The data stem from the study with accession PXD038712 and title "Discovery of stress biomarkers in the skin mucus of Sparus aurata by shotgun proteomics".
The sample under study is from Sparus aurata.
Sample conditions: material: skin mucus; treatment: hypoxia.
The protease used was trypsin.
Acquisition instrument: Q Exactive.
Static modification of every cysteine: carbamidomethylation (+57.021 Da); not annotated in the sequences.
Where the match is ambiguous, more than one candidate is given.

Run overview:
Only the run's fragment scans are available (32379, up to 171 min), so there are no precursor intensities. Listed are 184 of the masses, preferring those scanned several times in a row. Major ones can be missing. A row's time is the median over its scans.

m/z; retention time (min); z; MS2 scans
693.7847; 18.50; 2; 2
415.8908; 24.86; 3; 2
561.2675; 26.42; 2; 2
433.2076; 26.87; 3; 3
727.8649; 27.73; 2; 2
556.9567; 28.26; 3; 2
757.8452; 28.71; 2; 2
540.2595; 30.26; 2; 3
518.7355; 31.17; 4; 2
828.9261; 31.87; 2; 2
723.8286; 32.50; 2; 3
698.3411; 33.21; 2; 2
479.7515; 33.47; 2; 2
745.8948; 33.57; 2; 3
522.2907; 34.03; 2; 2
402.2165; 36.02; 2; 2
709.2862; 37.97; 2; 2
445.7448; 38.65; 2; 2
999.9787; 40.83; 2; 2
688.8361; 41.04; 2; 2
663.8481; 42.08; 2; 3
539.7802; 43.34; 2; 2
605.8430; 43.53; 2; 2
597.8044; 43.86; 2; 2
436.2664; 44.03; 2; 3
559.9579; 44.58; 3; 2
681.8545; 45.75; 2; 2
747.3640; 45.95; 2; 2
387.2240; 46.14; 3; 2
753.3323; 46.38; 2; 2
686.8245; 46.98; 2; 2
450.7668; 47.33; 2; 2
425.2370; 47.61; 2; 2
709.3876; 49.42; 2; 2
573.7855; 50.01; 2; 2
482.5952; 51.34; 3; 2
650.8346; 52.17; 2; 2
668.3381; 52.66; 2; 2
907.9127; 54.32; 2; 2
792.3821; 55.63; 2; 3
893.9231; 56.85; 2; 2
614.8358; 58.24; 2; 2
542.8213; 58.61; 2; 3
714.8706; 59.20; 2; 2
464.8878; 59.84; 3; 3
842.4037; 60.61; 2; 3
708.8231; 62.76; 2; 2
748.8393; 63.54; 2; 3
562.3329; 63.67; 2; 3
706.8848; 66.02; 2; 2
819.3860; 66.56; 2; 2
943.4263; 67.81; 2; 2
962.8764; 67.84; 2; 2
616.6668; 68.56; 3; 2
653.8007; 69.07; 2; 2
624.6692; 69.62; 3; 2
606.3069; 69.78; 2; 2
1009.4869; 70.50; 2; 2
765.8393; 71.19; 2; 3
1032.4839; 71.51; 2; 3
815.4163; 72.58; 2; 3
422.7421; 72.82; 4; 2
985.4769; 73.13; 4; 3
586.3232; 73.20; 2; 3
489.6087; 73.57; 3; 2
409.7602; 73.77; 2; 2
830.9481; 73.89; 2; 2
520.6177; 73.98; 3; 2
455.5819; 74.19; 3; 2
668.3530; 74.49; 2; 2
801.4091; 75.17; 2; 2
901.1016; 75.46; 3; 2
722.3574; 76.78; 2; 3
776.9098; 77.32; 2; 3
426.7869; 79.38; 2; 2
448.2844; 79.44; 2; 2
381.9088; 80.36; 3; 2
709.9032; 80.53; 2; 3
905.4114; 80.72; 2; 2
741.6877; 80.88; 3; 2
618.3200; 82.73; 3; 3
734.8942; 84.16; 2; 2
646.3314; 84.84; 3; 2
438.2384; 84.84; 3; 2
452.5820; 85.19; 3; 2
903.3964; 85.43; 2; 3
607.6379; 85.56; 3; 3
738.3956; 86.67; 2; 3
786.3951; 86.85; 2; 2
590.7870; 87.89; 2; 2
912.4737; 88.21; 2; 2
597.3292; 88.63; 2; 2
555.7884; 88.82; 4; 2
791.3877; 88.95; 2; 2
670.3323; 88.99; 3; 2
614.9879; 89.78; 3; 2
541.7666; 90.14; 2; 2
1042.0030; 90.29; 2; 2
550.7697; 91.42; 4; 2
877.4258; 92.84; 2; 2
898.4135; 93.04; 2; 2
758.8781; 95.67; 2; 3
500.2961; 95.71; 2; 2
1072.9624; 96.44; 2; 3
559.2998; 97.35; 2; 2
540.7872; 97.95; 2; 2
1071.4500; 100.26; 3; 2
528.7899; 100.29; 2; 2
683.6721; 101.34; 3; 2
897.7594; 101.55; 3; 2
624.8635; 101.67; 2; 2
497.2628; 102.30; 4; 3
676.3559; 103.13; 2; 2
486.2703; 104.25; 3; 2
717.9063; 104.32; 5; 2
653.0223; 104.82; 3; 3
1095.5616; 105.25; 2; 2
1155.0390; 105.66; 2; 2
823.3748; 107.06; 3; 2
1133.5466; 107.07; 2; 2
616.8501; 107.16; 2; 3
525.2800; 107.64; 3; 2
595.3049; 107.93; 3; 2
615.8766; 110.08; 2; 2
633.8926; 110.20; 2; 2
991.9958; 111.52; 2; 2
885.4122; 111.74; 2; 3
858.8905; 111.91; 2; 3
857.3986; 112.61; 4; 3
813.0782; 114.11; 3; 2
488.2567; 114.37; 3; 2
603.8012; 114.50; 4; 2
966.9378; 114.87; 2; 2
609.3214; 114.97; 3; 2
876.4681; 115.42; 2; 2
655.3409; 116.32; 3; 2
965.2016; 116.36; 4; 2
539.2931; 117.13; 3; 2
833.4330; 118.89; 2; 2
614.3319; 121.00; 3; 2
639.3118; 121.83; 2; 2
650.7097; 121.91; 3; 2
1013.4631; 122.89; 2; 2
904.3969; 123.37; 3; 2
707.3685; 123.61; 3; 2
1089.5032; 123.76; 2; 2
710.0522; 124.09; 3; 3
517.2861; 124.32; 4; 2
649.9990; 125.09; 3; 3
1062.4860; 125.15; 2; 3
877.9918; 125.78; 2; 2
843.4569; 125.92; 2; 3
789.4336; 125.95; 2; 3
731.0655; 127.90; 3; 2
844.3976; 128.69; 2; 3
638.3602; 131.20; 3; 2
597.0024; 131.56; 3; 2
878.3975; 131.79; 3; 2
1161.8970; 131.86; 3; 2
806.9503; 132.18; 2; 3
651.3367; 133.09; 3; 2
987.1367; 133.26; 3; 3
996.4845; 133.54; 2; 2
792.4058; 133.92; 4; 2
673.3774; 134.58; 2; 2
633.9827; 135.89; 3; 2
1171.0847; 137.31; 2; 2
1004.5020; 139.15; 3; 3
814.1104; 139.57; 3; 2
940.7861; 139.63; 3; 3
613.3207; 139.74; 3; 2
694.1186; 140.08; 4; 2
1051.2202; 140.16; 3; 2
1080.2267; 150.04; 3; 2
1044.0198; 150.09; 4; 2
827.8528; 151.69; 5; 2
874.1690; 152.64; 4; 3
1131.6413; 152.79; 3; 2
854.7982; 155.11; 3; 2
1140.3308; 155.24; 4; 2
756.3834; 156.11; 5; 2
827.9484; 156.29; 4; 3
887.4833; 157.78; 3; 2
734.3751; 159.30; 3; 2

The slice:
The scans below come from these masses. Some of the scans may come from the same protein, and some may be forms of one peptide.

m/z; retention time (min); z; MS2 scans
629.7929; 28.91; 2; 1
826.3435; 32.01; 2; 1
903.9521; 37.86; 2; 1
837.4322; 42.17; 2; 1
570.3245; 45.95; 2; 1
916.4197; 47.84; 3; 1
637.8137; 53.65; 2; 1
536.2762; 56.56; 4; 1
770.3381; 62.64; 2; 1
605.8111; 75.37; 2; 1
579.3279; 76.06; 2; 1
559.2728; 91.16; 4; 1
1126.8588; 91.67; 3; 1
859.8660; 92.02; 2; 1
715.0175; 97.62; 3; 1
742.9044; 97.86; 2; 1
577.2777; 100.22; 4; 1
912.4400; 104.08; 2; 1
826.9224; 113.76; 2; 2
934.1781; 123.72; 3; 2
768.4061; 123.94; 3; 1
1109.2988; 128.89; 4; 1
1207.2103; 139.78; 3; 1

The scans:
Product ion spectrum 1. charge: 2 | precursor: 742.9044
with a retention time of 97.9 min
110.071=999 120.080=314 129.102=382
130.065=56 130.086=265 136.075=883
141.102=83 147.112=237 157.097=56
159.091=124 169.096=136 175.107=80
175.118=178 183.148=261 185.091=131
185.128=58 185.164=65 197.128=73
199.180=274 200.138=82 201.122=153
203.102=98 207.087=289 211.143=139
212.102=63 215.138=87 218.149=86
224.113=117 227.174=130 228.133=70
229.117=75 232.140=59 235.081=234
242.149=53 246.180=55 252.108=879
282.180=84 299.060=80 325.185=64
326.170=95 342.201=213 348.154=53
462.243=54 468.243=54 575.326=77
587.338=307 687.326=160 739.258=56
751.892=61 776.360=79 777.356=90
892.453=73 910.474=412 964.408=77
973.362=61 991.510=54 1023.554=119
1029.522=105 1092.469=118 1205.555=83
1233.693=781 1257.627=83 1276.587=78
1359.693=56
Candidates:
1. HNPLLPVVYNYR | 0.90
Peak labels:
y1	175.118
y7	910.474
y8	1023.554
y10	1233.693
b2	252.108
b4	462.243
b5	575.326
b2-NH3	235.081
a2	224.113
int(PL-CO)	183.148
int(PV)	197.128
int(LL-CO)	199.180
int(PL)	211.143
int(NP)	212.102
int(LL)	227.174
int(NPL)	325.185
H immonium	110.071
Y immonium	136.075

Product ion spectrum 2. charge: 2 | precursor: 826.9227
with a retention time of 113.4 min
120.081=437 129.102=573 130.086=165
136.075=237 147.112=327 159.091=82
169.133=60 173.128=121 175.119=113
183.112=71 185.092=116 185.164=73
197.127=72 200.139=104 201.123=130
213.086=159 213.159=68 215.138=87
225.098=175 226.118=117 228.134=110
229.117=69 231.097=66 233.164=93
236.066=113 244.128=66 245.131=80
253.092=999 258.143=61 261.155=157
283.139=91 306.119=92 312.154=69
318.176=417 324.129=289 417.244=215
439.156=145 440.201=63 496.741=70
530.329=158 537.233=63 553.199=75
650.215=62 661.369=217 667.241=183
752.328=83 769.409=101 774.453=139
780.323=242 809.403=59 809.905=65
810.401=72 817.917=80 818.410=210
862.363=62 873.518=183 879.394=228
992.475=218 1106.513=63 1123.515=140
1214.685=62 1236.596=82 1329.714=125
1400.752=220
Candidates:
1. DHADNNIVIMLVGNK | 0.99
Peak labels:
y1	147.112
y2	261.155
y3	318.176
y4	417.244
y5	530.329
y6	661.369
y7	774.453
y8	873.518
y11	1214.685
y12	1329.714
y13	1400.752
y14^2	769.409
b2	253.092
b3	324.129
b4	439.156
b5	553.199
b6	667.241
b7	780.323
b8	879.394
b8^2	440.201
b9	992.475
b9^2	496.741
b10	1123.515
b11	1236.596
y1-H2O	129.102
y1-NH3	130.086
y2-NH3	244.128
b3-H2O	306.119
b6-NH3	650.215
b8-NH3	862.363
a2	225.098
a7	752.328
prec-H2O^2	817.917
prec-NH3^2	818.410
int(IV-CO)	185.164
int(NI-CO)	200.139
int(IV)	213.159
int(NI)	228.134
int(IM)	245.131

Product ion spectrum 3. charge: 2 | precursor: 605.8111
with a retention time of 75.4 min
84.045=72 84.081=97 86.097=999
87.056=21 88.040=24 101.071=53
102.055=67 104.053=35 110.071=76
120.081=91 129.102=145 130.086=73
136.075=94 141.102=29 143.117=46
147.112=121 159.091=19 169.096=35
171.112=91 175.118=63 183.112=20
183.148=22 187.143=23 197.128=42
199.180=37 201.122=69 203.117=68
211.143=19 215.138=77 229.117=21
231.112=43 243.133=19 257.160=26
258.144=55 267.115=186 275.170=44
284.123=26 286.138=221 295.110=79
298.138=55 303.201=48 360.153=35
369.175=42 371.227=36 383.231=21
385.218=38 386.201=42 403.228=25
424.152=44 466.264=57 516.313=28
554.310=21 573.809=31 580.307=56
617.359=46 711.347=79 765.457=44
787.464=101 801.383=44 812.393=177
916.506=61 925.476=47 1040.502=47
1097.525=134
Candidates:
1. IGDLTMNYGVK | 0.99
Peak labels:
y1	147.112
y3	303.201
y4	466.264
y5	580.307
y6	711.347
y7	812.393
y8	925.476
y9	1040.502
y10	1097.525
b2	171.112
b3	286.138
y1-H2O	129.102
y1-NH3	130.086
a2	143.117
a3	258.144
int(LT-CO)	187.143
int(LT-H2O)	197.128
int(DL-CO)	201.122
int(LT)	215.138
int(DL)	229.117
K-NH3 immonium	84.081
L/I immonium	86.097
N immonium	87.056
D immonium	88.040
M immonium	104.053
Y immonium	136.075

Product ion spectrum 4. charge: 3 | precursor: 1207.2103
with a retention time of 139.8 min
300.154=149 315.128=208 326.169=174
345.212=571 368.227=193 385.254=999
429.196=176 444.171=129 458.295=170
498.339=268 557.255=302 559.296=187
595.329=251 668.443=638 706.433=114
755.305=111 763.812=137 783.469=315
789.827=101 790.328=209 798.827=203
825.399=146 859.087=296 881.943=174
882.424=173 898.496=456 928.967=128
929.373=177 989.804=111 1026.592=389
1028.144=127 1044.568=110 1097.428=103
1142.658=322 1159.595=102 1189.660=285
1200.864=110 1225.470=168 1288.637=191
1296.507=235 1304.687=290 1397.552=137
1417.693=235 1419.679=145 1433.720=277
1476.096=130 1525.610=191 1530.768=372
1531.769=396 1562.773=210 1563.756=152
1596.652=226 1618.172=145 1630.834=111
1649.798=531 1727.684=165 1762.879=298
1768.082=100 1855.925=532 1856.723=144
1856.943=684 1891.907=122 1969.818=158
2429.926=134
Candidates: none found

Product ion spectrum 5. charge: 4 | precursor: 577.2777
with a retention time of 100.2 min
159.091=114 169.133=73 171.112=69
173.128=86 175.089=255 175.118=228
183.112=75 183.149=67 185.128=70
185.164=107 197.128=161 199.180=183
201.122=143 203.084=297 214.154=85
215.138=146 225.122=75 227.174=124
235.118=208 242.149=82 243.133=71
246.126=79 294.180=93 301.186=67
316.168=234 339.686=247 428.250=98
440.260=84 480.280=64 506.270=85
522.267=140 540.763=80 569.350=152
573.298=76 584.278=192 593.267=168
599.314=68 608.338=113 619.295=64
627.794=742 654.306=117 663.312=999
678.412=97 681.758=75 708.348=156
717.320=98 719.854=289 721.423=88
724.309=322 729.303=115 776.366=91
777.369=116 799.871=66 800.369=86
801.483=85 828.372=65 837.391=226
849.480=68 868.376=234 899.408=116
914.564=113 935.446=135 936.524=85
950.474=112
Candidates:
1. MAPHSLACIASSTWDRPYSR | 0.99
Peak labels:
y1	175.118
y4	522.267
y5^2	339.686
y8^2	540.763
y9^2	584.278
y10^2	627.794
y11^2	663.312
y12^2	719.854
y13^2	799.871
y16^2	935.446
b2	203.084
b7	708.348
b8	868.376
y6-NH3	776.366
y11-H2O^2	654.306
b6-H2O	619.295
a2	175.089
int(SL-CO)	173.128
int(SL-H2O)	183.112
int(LA)	185.128
int(SL)	201.122
int(PH)	235.118
int(PHSLA)	506.270
W immonium	159.091
y13^2 iso1	800.369

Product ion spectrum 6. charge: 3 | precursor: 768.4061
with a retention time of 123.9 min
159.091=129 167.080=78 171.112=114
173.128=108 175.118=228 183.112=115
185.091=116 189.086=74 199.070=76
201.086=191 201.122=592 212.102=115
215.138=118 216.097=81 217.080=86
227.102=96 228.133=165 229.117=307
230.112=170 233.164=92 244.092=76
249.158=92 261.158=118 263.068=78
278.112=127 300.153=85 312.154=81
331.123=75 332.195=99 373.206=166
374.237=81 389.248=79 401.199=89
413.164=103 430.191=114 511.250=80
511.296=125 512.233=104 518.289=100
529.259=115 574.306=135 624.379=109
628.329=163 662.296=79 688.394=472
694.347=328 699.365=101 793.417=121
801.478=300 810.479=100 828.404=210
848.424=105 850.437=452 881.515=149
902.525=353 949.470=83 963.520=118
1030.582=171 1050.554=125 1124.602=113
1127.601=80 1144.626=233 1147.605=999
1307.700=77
Candidates:
1. QSDVVVAEVTQPSLGVGYELGR | 0.90
Peak labels:
y1	175.118
y6	694.347
y7	793.417
y8	850.437
y9	963.520
y10	1050.554
y11	1147.605
y11^2	574.306
b2	216.097
b3	331.123
b4	430.191
b5	529.259
b6	628.329
b7	699.365
b8	828.404
b2-NH3	199.070
b4-NH3	413.164
b5-H2O	511.250
b5-NH3	512.233
int(VAE)	300.153
int(SDVV)	401.199
Further peaks fit a co-eluting peptide: VEDM[Oxidation]AELTCLNEASVLHNLK, charge 3, m/z 768.04; its peaks: b2 229.117, y3 374.237, y4 511.296, y5 624.379, y7 810.479, y8 881.515, y10 1124.602

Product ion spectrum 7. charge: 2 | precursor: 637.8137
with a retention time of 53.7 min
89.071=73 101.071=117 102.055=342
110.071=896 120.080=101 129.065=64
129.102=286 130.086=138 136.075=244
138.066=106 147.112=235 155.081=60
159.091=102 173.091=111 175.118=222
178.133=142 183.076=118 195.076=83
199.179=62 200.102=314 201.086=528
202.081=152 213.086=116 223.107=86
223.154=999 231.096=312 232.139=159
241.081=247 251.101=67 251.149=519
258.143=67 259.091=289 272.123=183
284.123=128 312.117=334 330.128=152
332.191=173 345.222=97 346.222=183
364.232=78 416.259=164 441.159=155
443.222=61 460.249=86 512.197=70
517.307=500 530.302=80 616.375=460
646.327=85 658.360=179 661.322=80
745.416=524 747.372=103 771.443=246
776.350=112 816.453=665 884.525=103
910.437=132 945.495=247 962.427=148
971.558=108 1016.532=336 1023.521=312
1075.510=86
Candidates:
1. EEAEAEVTALGR | 0.99
Peak labels:
y1	175.118
y2	232.139
y3	345.222
y4	416.259
y5	517.307
y6	616.375
y7	745.416
y8	816.453
y9	945.495
y10	1016.532
b2	259.091
b3	330.128
b2-H2O	241.081
b3-H2O	312.117
b4-H2O	441.159
b5-H2O	512.197
a1	102.055
a2	231.096
int(AEA)	272.123
Further peaks fit a co-eluting peptide: HIIYTWQGQK, charge 2, m/z 637.34; its peaks: y1 147.112, b2 251.149, y3 332.191, b3 364.232, y4 460.249, y5 646.327, y6 747.372, y7 910.437, y8 1023.521

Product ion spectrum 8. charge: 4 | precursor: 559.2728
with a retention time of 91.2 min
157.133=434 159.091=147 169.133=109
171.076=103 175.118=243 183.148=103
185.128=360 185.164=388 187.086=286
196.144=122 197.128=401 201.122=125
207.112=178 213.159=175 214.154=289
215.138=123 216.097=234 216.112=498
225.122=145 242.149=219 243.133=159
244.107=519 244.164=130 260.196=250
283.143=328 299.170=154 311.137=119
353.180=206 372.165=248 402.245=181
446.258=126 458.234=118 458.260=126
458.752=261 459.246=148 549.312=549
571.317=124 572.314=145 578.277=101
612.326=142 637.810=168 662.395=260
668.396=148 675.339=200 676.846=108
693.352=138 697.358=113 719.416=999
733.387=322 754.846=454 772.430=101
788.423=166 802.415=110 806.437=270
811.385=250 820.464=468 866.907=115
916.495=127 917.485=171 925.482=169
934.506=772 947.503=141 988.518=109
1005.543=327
Candidates:
1. GWQIQIGCQTDHLNHGELK | 0.90
Peak labels:
y2	260.196
y4	446.258
y6	697.358
y8	947.503
y13^2	754.846
y14^2	811.385
b2	244.107
b3	372.165
y11-NH3^2	637.810
y15-NH3^2	866.907
a2	216.112
W immonium	159.091
Further peaks fit a co-eluting peptide: LANTGLFNLR, charge 2, m/z 559.82; its peaks: y1 175.118, b2 185.128, b3 299.170, y3 402.245, y4 549.312, y5 662.395, y6 719.416, y7 820.464, y8 934.506, y9 1005.543

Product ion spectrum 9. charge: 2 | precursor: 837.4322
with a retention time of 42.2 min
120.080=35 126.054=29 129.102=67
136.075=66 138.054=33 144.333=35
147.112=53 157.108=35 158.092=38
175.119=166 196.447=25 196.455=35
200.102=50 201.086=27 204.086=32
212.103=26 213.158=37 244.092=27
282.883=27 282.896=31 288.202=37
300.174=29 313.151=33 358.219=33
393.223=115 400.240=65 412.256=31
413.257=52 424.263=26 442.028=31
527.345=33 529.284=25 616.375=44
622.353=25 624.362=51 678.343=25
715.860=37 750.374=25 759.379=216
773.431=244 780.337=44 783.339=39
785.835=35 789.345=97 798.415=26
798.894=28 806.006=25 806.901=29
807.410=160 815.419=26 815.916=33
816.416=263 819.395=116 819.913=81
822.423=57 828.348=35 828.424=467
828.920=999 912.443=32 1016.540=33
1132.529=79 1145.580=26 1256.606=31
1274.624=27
Against scan 7, the neutral mass is about 399.24 Da heavier. Shared peaks include that scan's y1, y6 and y10.
Candidates:
1. RSREEAEAEVTALGR | 0.99
Peak labels:
y1	175.119
y6	616.375
y10	1016.540
y11	1145.580
y12	1274.624
y13^2	715.860
y14^2	759.379
b3	400.240
b4	529.284
b14^2	750.374
y1-H2O	157.108
y1-NH3	158.092
y12-H2O	1256.606
prec-H2O^2	828.424
prec-NH3^2	828.920
int(EA)	201.086

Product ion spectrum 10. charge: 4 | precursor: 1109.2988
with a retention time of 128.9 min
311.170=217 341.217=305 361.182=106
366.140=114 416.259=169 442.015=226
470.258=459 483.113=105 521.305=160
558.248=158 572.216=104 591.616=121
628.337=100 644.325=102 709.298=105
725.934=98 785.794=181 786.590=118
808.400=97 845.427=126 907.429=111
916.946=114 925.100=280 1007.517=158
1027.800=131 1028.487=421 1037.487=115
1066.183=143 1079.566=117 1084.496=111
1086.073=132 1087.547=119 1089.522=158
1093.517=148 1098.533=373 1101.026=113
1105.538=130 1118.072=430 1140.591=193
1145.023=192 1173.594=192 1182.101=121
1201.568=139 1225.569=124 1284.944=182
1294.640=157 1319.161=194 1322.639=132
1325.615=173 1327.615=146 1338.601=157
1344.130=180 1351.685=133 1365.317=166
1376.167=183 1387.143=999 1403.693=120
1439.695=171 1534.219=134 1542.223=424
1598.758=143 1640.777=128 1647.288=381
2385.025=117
Candidates:
1. NLLEIGGTENVPLPNVPSTSLPSRPAKKEEDEDDMEDLQR with an M+1 precursor | 0.55
Peak labels:
y3	416.259
y23^2	1338.601
y24^2	1387.143
y24^3	925.100
y27^2	1542.223
y27^3	1028.487
y28^2	1598.758
y28^3	1066.183
y29^2	1647.288
y29^3	1098.533
b3	341.217
b4	470.258
b11	1140.591
int(NVP)	311.170
int(PLPNV)	521.305

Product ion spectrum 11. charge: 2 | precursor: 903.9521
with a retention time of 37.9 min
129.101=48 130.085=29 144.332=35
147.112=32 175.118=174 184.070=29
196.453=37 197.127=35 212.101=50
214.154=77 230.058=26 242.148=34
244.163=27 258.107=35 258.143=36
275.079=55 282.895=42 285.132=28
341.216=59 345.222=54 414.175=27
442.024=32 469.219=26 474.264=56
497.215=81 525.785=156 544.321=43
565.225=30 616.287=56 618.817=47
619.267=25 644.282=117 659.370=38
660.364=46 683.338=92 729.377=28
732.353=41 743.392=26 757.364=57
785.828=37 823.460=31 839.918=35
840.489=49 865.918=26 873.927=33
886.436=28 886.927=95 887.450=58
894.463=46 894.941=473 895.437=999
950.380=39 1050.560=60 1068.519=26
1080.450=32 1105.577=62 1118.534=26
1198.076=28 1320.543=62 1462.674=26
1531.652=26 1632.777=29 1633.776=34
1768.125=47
Candidates:
1. QIAEEADRKYEEVAR | 0.99
Peak labels:
y1	175.118
y3	345.222
y4	474.264
y7	894.463
y8	1050.560
y8^2	525.785
y10^2	618.817
y11^2	683.338
y14^2	839.918
b2	242.148
b12	1462.674
b14	1632.777
a2	214.154
prec-H2O^2	894.941
prec-NH3^2	895.437
b14 iso1	1633.776

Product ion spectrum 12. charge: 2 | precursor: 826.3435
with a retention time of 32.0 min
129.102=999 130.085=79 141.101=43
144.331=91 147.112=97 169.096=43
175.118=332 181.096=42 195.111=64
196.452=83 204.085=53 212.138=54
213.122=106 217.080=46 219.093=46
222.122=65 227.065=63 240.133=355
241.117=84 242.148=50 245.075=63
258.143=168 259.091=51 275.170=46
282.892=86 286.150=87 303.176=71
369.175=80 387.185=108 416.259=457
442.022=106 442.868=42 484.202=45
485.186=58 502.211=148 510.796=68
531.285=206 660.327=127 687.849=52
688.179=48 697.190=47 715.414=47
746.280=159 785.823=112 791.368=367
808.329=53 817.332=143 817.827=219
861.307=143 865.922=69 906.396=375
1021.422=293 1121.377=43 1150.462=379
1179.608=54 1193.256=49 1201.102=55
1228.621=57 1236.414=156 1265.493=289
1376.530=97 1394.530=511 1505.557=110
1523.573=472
Candidates:
1. KEEDEDDMEDLQR | 0.99
Peak labels:
y1	175.118
y2	303.176
y3	416.259
y4	531.285
y5	660.327
y6	791.368
y7	906.396
y8	1021.422
y9	1150.462
y10	1265.493
y11	1394.530
y12	1523.573
b2	258.143
b3	387.185
b4	502.211
b6	746.280
b7	861.307
b9	1121.377
b10	1236.414
y2-NH3	286.150
y11-H2O	1376.530
y12-H2O	1505.557
b2-H2O	240.133
b2-NH3	241.117
b3-H2O	369.175
b4-H2O	484.202
b4-NH3	485.186
prec-H2O^2	817.332
prec-NH3^2	817.827
int(ED-CO)	217.080
int(ED-H2O)	227.065
int(LQ)	242.148
int(ED)	245.075
int(EE)	259.091

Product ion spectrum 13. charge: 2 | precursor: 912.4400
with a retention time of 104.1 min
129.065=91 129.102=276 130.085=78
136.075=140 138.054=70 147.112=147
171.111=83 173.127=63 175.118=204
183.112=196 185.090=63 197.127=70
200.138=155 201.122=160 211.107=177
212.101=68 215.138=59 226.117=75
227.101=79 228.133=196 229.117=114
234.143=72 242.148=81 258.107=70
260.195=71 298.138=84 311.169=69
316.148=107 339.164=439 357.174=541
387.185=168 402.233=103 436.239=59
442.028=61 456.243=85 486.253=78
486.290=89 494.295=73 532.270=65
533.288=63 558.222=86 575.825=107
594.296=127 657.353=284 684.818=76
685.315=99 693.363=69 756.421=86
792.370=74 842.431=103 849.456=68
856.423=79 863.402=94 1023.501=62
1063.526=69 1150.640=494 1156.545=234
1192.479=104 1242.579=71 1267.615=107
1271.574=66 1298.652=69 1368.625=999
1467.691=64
Candidates:
1. EVQVPDGGWYVYQQR | 0.99
Peak labels:
y1	175.118
y4	594.296
y5	693.363
y6	856.423
y9	1156.545
y10	1271.574
y11	1368.625
y11^2	684.818
y12	1467.691
b2	229.117
b3	357.174
b4	456.243
b2-H2O	211.107
b3-H2O	339.164
a2	201.122
int(VP)	197.127
int(VQ-CO)	200.138
int(VQ)	228.133
Y immonium	136.075
y11^2 iso1	685.315

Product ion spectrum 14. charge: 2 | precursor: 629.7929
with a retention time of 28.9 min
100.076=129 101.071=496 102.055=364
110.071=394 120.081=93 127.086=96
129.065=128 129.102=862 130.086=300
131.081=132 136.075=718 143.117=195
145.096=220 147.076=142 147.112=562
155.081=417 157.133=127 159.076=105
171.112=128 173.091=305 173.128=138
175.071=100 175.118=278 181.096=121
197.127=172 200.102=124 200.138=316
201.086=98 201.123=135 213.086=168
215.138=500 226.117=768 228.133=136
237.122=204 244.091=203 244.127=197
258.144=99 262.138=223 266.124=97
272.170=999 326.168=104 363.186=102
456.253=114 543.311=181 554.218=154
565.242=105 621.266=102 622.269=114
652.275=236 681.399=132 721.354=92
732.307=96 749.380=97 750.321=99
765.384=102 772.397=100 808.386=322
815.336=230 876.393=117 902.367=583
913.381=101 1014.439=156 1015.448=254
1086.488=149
Candidates:
1. ATALSYSSDTDK | 0.99
Peak labels:
y1	147.112
y2	262.138
y3	363.186
y5	565.242
y6	652.275
y7	815.336
y8	902.367
y9	1015.448
y10	1086.488
b2	173.091
b3	244.127
y1-H2O	129.102
y1-NH3	130.086
b2-H2O	155.081
b3-H2O	226.117
a2	145.096
Y immonium	136.075

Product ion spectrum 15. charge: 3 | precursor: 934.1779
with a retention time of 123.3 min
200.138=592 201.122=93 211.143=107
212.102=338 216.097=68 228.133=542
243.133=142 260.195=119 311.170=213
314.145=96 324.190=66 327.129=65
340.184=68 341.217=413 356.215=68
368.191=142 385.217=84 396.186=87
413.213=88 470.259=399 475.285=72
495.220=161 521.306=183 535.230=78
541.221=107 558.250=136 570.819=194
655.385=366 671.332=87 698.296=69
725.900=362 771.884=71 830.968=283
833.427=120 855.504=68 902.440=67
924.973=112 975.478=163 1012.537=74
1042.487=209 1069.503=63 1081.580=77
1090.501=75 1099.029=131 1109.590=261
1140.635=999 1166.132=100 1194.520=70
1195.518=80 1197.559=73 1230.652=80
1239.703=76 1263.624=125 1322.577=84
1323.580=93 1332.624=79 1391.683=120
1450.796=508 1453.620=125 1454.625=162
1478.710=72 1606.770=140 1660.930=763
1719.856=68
Candidates:
1. NLLEIGGTENVPLPNVPSTSLPSRPAK | 0.90
Peak labels:
y6	655.385
y8	855.504
y11	1140.635
y11^2	570.819
y12	1239.703
y14	1450.796
y14^2	725.900
y16	1660.930
y16^2	830.968
y22^2	1109.590
y23^2	1166.132
y24^2	1230.652
b2	228.133
b3	341.217
b4	470.259
y2-NH3	201.122
b3-NH3	324.190
a2	200.138
int(PL)	211.143
int(PN)	212.102
int(GGT)	216.097
int(LE)	243.133
int(NVP)	311.170
int(LLE)	356.215
int(PLPNV)	521.306

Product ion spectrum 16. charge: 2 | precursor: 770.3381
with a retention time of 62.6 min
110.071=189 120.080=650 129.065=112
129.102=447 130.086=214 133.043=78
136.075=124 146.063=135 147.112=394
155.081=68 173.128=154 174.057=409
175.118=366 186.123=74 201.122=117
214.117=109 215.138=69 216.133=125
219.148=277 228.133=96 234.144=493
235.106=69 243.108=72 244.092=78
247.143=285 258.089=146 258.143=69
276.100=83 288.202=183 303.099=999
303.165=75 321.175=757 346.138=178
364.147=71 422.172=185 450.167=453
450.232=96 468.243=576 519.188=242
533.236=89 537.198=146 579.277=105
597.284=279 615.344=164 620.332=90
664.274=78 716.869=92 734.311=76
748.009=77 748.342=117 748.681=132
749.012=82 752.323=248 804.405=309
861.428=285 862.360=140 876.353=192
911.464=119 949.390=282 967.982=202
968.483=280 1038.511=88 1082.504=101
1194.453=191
Candidates:
1. VFVGTCPDMCPEK | 0.99
Peak labels:
y1	147.112
y4	533.236
y5	664.274
y7	876.353
y10	1194.453
b2	247.143
y1-H2O	129.102
y1-NH3	130.086
y2-H2O	258.143
a2	219.148
F immonium	120.080
C(cam) immonium	133.043

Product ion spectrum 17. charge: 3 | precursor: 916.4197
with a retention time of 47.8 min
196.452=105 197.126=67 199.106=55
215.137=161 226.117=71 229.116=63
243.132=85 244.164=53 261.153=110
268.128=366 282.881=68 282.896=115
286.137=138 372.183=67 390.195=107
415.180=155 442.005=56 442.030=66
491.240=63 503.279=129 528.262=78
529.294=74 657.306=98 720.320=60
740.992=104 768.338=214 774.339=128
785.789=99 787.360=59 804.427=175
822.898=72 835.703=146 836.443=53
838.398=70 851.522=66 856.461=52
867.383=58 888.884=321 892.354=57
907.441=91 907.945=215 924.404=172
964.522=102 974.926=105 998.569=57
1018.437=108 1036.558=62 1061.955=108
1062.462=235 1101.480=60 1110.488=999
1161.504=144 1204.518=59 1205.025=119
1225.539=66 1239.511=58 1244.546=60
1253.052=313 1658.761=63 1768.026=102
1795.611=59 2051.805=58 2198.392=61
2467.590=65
Candidates:
1. EIPSTPSSTAPQNPDEDEETRQYR | 0.90
Peak labels:
y7^2	491.240
y9	1225.539
y14^2	888.884
y15^2	924.404
y16^2	974.926
y17^2	1018.437
y18^2	1061.955
y19^2	1110.488
y21^2	1204.518
y22^2	1253.052
y22^3	835.703
b2	243.132
b5	528.262
y19-H2O^2	1101.480
y22-NH3^2	1244.546
a2	215.137
int(PST-H2O)	268.128
int(PST)	286.137
y18^2 iso1	1062.462
y21^2 iso1	1205.025

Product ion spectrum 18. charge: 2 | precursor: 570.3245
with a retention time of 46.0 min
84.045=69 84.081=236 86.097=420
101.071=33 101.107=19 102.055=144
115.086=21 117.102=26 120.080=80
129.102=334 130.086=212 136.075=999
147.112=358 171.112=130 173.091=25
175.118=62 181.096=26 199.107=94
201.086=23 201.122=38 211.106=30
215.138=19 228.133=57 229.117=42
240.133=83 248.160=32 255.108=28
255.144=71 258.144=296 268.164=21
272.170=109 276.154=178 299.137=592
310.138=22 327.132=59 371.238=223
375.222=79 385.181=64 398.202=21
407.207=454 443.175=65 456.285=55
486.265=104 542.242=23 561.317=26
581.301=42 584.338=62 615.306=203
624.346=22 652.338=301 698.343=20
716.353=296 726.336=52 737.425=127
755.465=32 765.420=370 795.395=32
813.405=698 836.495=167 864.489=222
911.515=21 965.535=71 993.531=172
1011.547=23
Candidates:
1. [Acetyl]-ADRPVAIVEK | 0.99
Peak labels:
y1	147.112
y2	276.154
y3	375.222
y7	755.465
y8^2	456.285
b3	385.181
b5	581.301
b6	652.338
b7	765.420
b8	864.489
b9	993.531
y1-H2O	129.102
y1-NH3	130.086
y2-H2O	258.144
a2	201.086
a6	624.346
a7	737.425
a8	836.495
a9	965.535
prec-H2O^2	561.317
int(PVA)	268.164
E-H2O immonium	84.045
K-NH3 immonium	84.081
L/I immonium	86.097
K immonium	101.107
E immonium	102.055
Further peaks fit a co-eluting peptide: YYPTEDVPR, charge 2, m/z 570.27; its peaks: y1 175.118, y2 272.170, b2 327.132, y3 371.238, y4 486.265, y5 615.306, y6 716.353, y7 813.405

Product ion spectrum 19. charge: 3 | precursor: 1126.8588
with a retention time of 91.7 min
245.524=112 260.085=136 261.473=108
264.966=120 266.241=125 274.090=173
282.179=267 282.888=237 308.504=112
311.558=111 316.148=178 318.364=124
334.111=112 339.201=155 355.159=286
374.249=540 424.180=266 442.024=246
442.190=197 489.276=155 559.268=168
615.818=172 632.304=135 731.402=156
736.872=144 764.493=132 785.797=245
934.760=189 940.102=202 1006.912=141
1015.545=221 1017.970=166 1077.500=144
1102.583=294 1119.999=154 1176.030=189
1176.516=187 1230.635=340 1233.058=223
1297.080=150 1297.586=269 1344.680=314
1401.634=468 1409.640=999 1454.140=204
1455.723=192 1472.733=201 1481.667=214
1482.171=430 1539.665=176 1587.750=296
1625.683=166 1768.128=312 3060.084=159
Candidates:
1. VSLDGSPQELNSDSMQTDQNGASGGGLLEDAKR with an M+2 precursor | 0.85
Peak labels:
y3	374.249
y4	489.276
y6	731.402
y10	1015.545
y11	1102.583
y13	1230.635
y13^2	615.818
y14	1344.680
y15	1472.733
y15^2	736.872
y16	1587.750
y20^2	1017.970
y23^2	1176.030
y25^2	1297.080
y27^2	1409.640
y29^2	1481.667
b6	559.268
y15-NH3	1455.723
b3-H2O	282.179
int(DGS)	260.085
int(SLD)	316.148
int(PQE)	355.159
int(SPQE)	442.190
y25^2 iso1	1297.586
y29^2 iso1	1482.171

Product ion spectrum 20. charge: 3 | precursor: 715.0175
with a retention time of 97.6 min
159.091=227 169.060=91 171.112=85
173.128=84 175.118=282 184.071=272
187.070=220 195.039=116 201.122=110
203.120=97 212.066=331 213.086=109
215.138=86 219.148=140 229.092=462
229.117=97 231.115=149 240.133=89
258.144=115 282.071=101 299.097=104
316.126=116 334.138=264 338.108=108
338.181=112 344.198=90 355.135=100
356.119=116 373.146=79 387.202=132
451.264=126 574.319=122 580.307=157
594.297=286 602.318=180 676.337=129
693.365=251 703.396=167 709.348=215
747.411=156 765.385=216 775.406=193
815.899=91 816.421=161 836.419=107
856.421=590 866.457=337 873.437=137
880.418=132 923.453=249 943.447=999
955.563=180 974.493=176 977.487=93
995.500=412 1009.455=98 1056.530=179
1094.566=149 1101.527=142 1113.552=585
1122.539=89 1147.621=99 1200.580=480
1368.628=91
Relative to scan 13, this peptide measures about 319.17 Da heavier. Shared peaks include that scan's y1, y4, y5, y6 and y11. Moved by the same mass: that scan's b3 to 676.337 (b5 here), b4 to 775.406 (b6 here).
Candidates:
1. YREVQVPDGGWYVYQQR | 0.90
Peak labels:
y1	175.118
y4	594.297
y5	693.365
y6	856.421
y11	1368.628
b5	676.337
b6	775.406
b10	1101.527
a6	747.411
W immonium	159.091

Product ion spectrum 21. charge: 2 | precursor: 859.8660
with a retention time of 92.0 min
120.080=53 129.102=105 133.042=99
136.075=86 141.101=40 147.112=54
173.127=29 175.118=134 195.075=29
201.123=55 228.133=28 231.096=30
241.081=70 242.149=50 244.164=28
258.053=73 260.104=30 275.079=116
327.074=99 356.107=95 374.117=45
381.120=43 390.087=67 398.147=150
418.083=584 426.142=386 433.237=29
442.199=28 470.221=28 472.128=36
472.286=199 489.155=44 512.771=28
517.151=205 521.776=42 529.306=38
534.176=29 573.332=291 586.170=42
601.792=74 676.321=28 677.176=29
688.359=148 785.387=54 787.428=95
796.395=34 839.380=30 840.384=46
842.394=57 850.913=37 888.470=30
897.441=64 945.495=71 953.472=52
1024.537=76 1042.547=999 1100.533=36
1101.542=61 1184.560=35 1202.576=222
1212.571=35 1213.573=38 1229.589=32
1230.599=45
Candidates:
1. CN[Ammonia-loss]CVCPGTVDTPSLR | 0.75
Peak labels:
y1	175.118
y4	472.286
y5	573.332
y6	688.359
y7	787.428
y8	888.470
y9	945.495
y10	1042.547
y10^2	521.776
y11	1202.576
y11^2	601.792
b2	258.053
b3	418.083
b4	517.151
b5	677.176
y10-H2O	1024.537
y10-H2O^2	512.771
y11-H2O	1184.560
a1	133.042
a3	390.087
a4	489.155
int(TV-CO)	173.127
int(TV)	201.123
int(CV)	260.104
int(PGTVD)	470.221

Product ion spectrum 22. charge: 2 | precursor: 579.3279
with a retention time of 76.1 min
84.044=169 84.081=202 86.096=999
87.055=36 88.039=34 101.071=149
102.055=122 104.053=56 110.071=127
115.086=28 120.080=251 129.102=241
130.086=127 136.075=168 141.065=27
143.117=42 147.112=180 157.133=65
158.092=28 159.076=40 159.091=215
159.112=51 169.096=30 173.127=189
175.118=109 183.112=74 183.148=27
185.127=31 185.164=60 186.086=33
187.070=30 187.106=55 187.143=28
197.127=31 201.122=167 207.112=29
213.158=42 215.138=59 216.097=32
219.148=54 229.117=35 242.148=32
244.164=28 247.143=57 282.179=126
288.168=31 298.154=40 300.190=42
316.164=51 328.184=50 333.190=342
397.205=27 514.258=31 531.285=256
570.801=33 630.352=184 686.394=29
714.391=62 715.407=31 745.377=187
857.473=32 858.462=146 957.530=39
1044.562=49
Candidates:
1. ISVLDVPSATR | 0.99
Peak labels:
y1	175.118
y5	531.285
y6	630.352
y7	745.377
y8	858.462
y9	957.530
y10	1044.562
b2	201.122
b3	300.190
y1-NH3	158.092
y5-NH3	514.258
b2-H2O	183.112
b3-H2O	282.179
a2	173.127
int(SA-H2O)	141.065
int(SA)	159.076
int(SV-CO)	159.112
int(SV-H2O)	169.096
int(VL-CO)	185.164
int(SV)	187.106
int(VP)	197.127
int(VL)	213.158
int(LD)	229.117
int(VLD)	328.184
L/I immonium	86.096
D immonium	88.039

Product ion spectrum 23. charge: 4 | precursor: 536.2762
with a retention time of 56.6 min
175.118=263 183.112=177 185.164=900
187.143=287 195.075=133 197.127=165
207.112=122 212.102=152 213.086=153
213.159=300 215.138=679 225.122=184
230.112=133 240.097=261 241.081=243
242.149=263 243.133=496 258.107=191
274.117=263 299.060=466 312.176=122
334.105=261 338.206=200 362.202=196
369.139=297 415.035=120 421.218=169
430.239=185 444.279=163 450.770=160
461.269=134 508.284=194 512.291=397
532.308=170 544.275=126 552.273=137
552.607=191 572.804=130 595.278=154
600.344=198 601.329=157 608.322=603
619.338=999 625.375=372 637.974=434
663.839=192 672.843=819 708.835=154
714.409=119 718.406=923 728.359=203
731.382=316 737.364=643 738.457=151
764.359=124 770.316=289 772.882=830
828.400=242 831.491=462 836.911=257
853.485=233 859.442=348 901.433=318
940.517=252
Candidates:
1. VLQEQAEEAEDRAERLQK | 0.99
Peak labels:
y7^2	450.770
y8^2	508.284
y9^2	572.804
y10^2	608.322
y11^2	672.843
y12^2	737.364
y13^2	772.882
y14^2	836.911
y15^2	901.433
b2	213.159
y11-H2O^2	663.839
y12-H2O^2	728.359
y14-NH3^2	828.400
a2	185.164

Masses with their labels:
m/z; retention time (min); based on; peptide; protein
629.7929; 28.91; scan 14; ATALSYSSDTDK; GCC1
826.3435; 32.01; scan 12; KEEDEDDMEDLQR; Charged multivesicular body protein 4Bb (A0A671VWL8)
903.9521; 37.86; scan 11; QIAEEADRKYEEVAR; Tropomyosin alpha-3 chain-like (A0A671UX99)
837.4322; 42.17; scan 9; RSREEAEAEVTALGR; Tropomyosin alpha-3 chain-like (A0A671UX99)
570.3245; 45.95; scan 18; [Acetyl]-ADRPVAIVEK; ATP5J2
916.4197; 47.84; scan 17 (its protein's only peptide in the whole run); EIPSTPSSTAPQNPDEDEETRQYR; RBM33 (rests on one peptide)
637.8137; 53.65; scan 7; EEAEAEVTALGR; Tropomyosin alpha-3 chain-like (A0A671UX99)
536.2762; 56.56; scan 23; VLQEQAEEAEDRAERLQK; Tropomyosin alpha-3 chain-like (A0A671UX99)
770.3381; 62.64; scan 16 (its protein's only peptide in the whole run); VFVGTCPDMCPEK; mcm3ap (rests on one peptide)
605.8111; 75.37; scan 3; IGDLTMNYGVK; Globoside alpha-1,3-N-acetylgalactosaminyltransferase 1-like (A0A671YBV5)
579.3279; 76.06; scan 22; ISVLDVPSATR; a variant or close relative of Globoside alpha-1,3-N-acetylgalactosaminyltransferase 1-like (A0A671YBV5)
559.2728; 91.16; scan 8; GWQIQIGCQTDHLNHGELK; Si:ch211-210b2.2 (A0A671TK12)
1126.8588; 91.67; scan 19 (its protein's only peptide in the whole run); VSLDGSPQELNSDSMQTDQNGASGGGLLEDAKR with an M+2 precursor; Poly [ADP-ribose] polymerase (A0A671UNU5) (rests on one peptide)
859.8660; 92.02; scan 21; CN[Ammonia-loss]CVCPGTVDTPSLR (uncertain); BDH2, if the peptide is right
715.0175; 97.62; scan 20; YREVQVPDGGWYVYQQR; IDE
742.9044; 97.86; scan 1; HNPLLPVVYNYR; Si:ch211-210b2.2 (A0A671TK12)
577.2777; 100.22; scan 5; MAPHSLACIASSTWDRPYSR; GLDC
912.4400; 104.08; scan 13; EVQVPDGGWYVYQQR; IDE
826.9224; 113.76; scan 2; DHADNNIVIMLVGNK; small monomeric GTPase (A0A671TUN8)
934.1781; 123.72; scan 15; NLLEIGGTENVPLPNVPSTSLPSRPAK; Charged multivesicular body protein 4Bb (A0A671VWL8)
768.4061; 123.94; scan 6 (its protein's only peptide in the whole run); QSDVVVAEVTQPSLGVGYELGR; DNPH1 (rests on one peptide)
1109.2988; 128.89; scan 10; NLLEIGGTENVPLPNVPSTSLPSRPAKKEEDEDDMEDLQR with an M+1 precursor (uncertain); Charged multivesicular body protein 4Bb (A0A671VWL8), if the peptide is right
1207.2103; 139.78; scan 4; unlabelled; -

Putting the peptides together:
- Scans 1 and 8: 2 peptides of Si:ch211-210b2.2 (LOC115569421, A0A671TK12). These scans cover residues 526-537 and 575-593 of its 918 residues.
- Scans 3 and 22: 2 peptides of Globoside alpha-1,3-N-acetylgalactosaminyltransferase 1-like (LOC115580400, A0A671YBV5) or of its close relatives.
- Scans 7, 9, 11 and 23: 4 peptides of Tropomyosin alpha-3 chain-like (LOC115581997, A0A671UX99). These scans cover residues 17-34, 41-55 and 118-132 of its 249 residues.
- Scans 12 and 15: 2 peptides of Charged multivesicular body protein 4Bb (LOC115585719, A0A671VWL8). These scans cover residues 177-216 of its 222 residues. Scan 10 may belong here too.
- Scans 13 and 20: 2 peptides of Insulin-degrading enzyme (IDE, A0A671UB15). These scans cover residues 764-780 of its 1017 residues.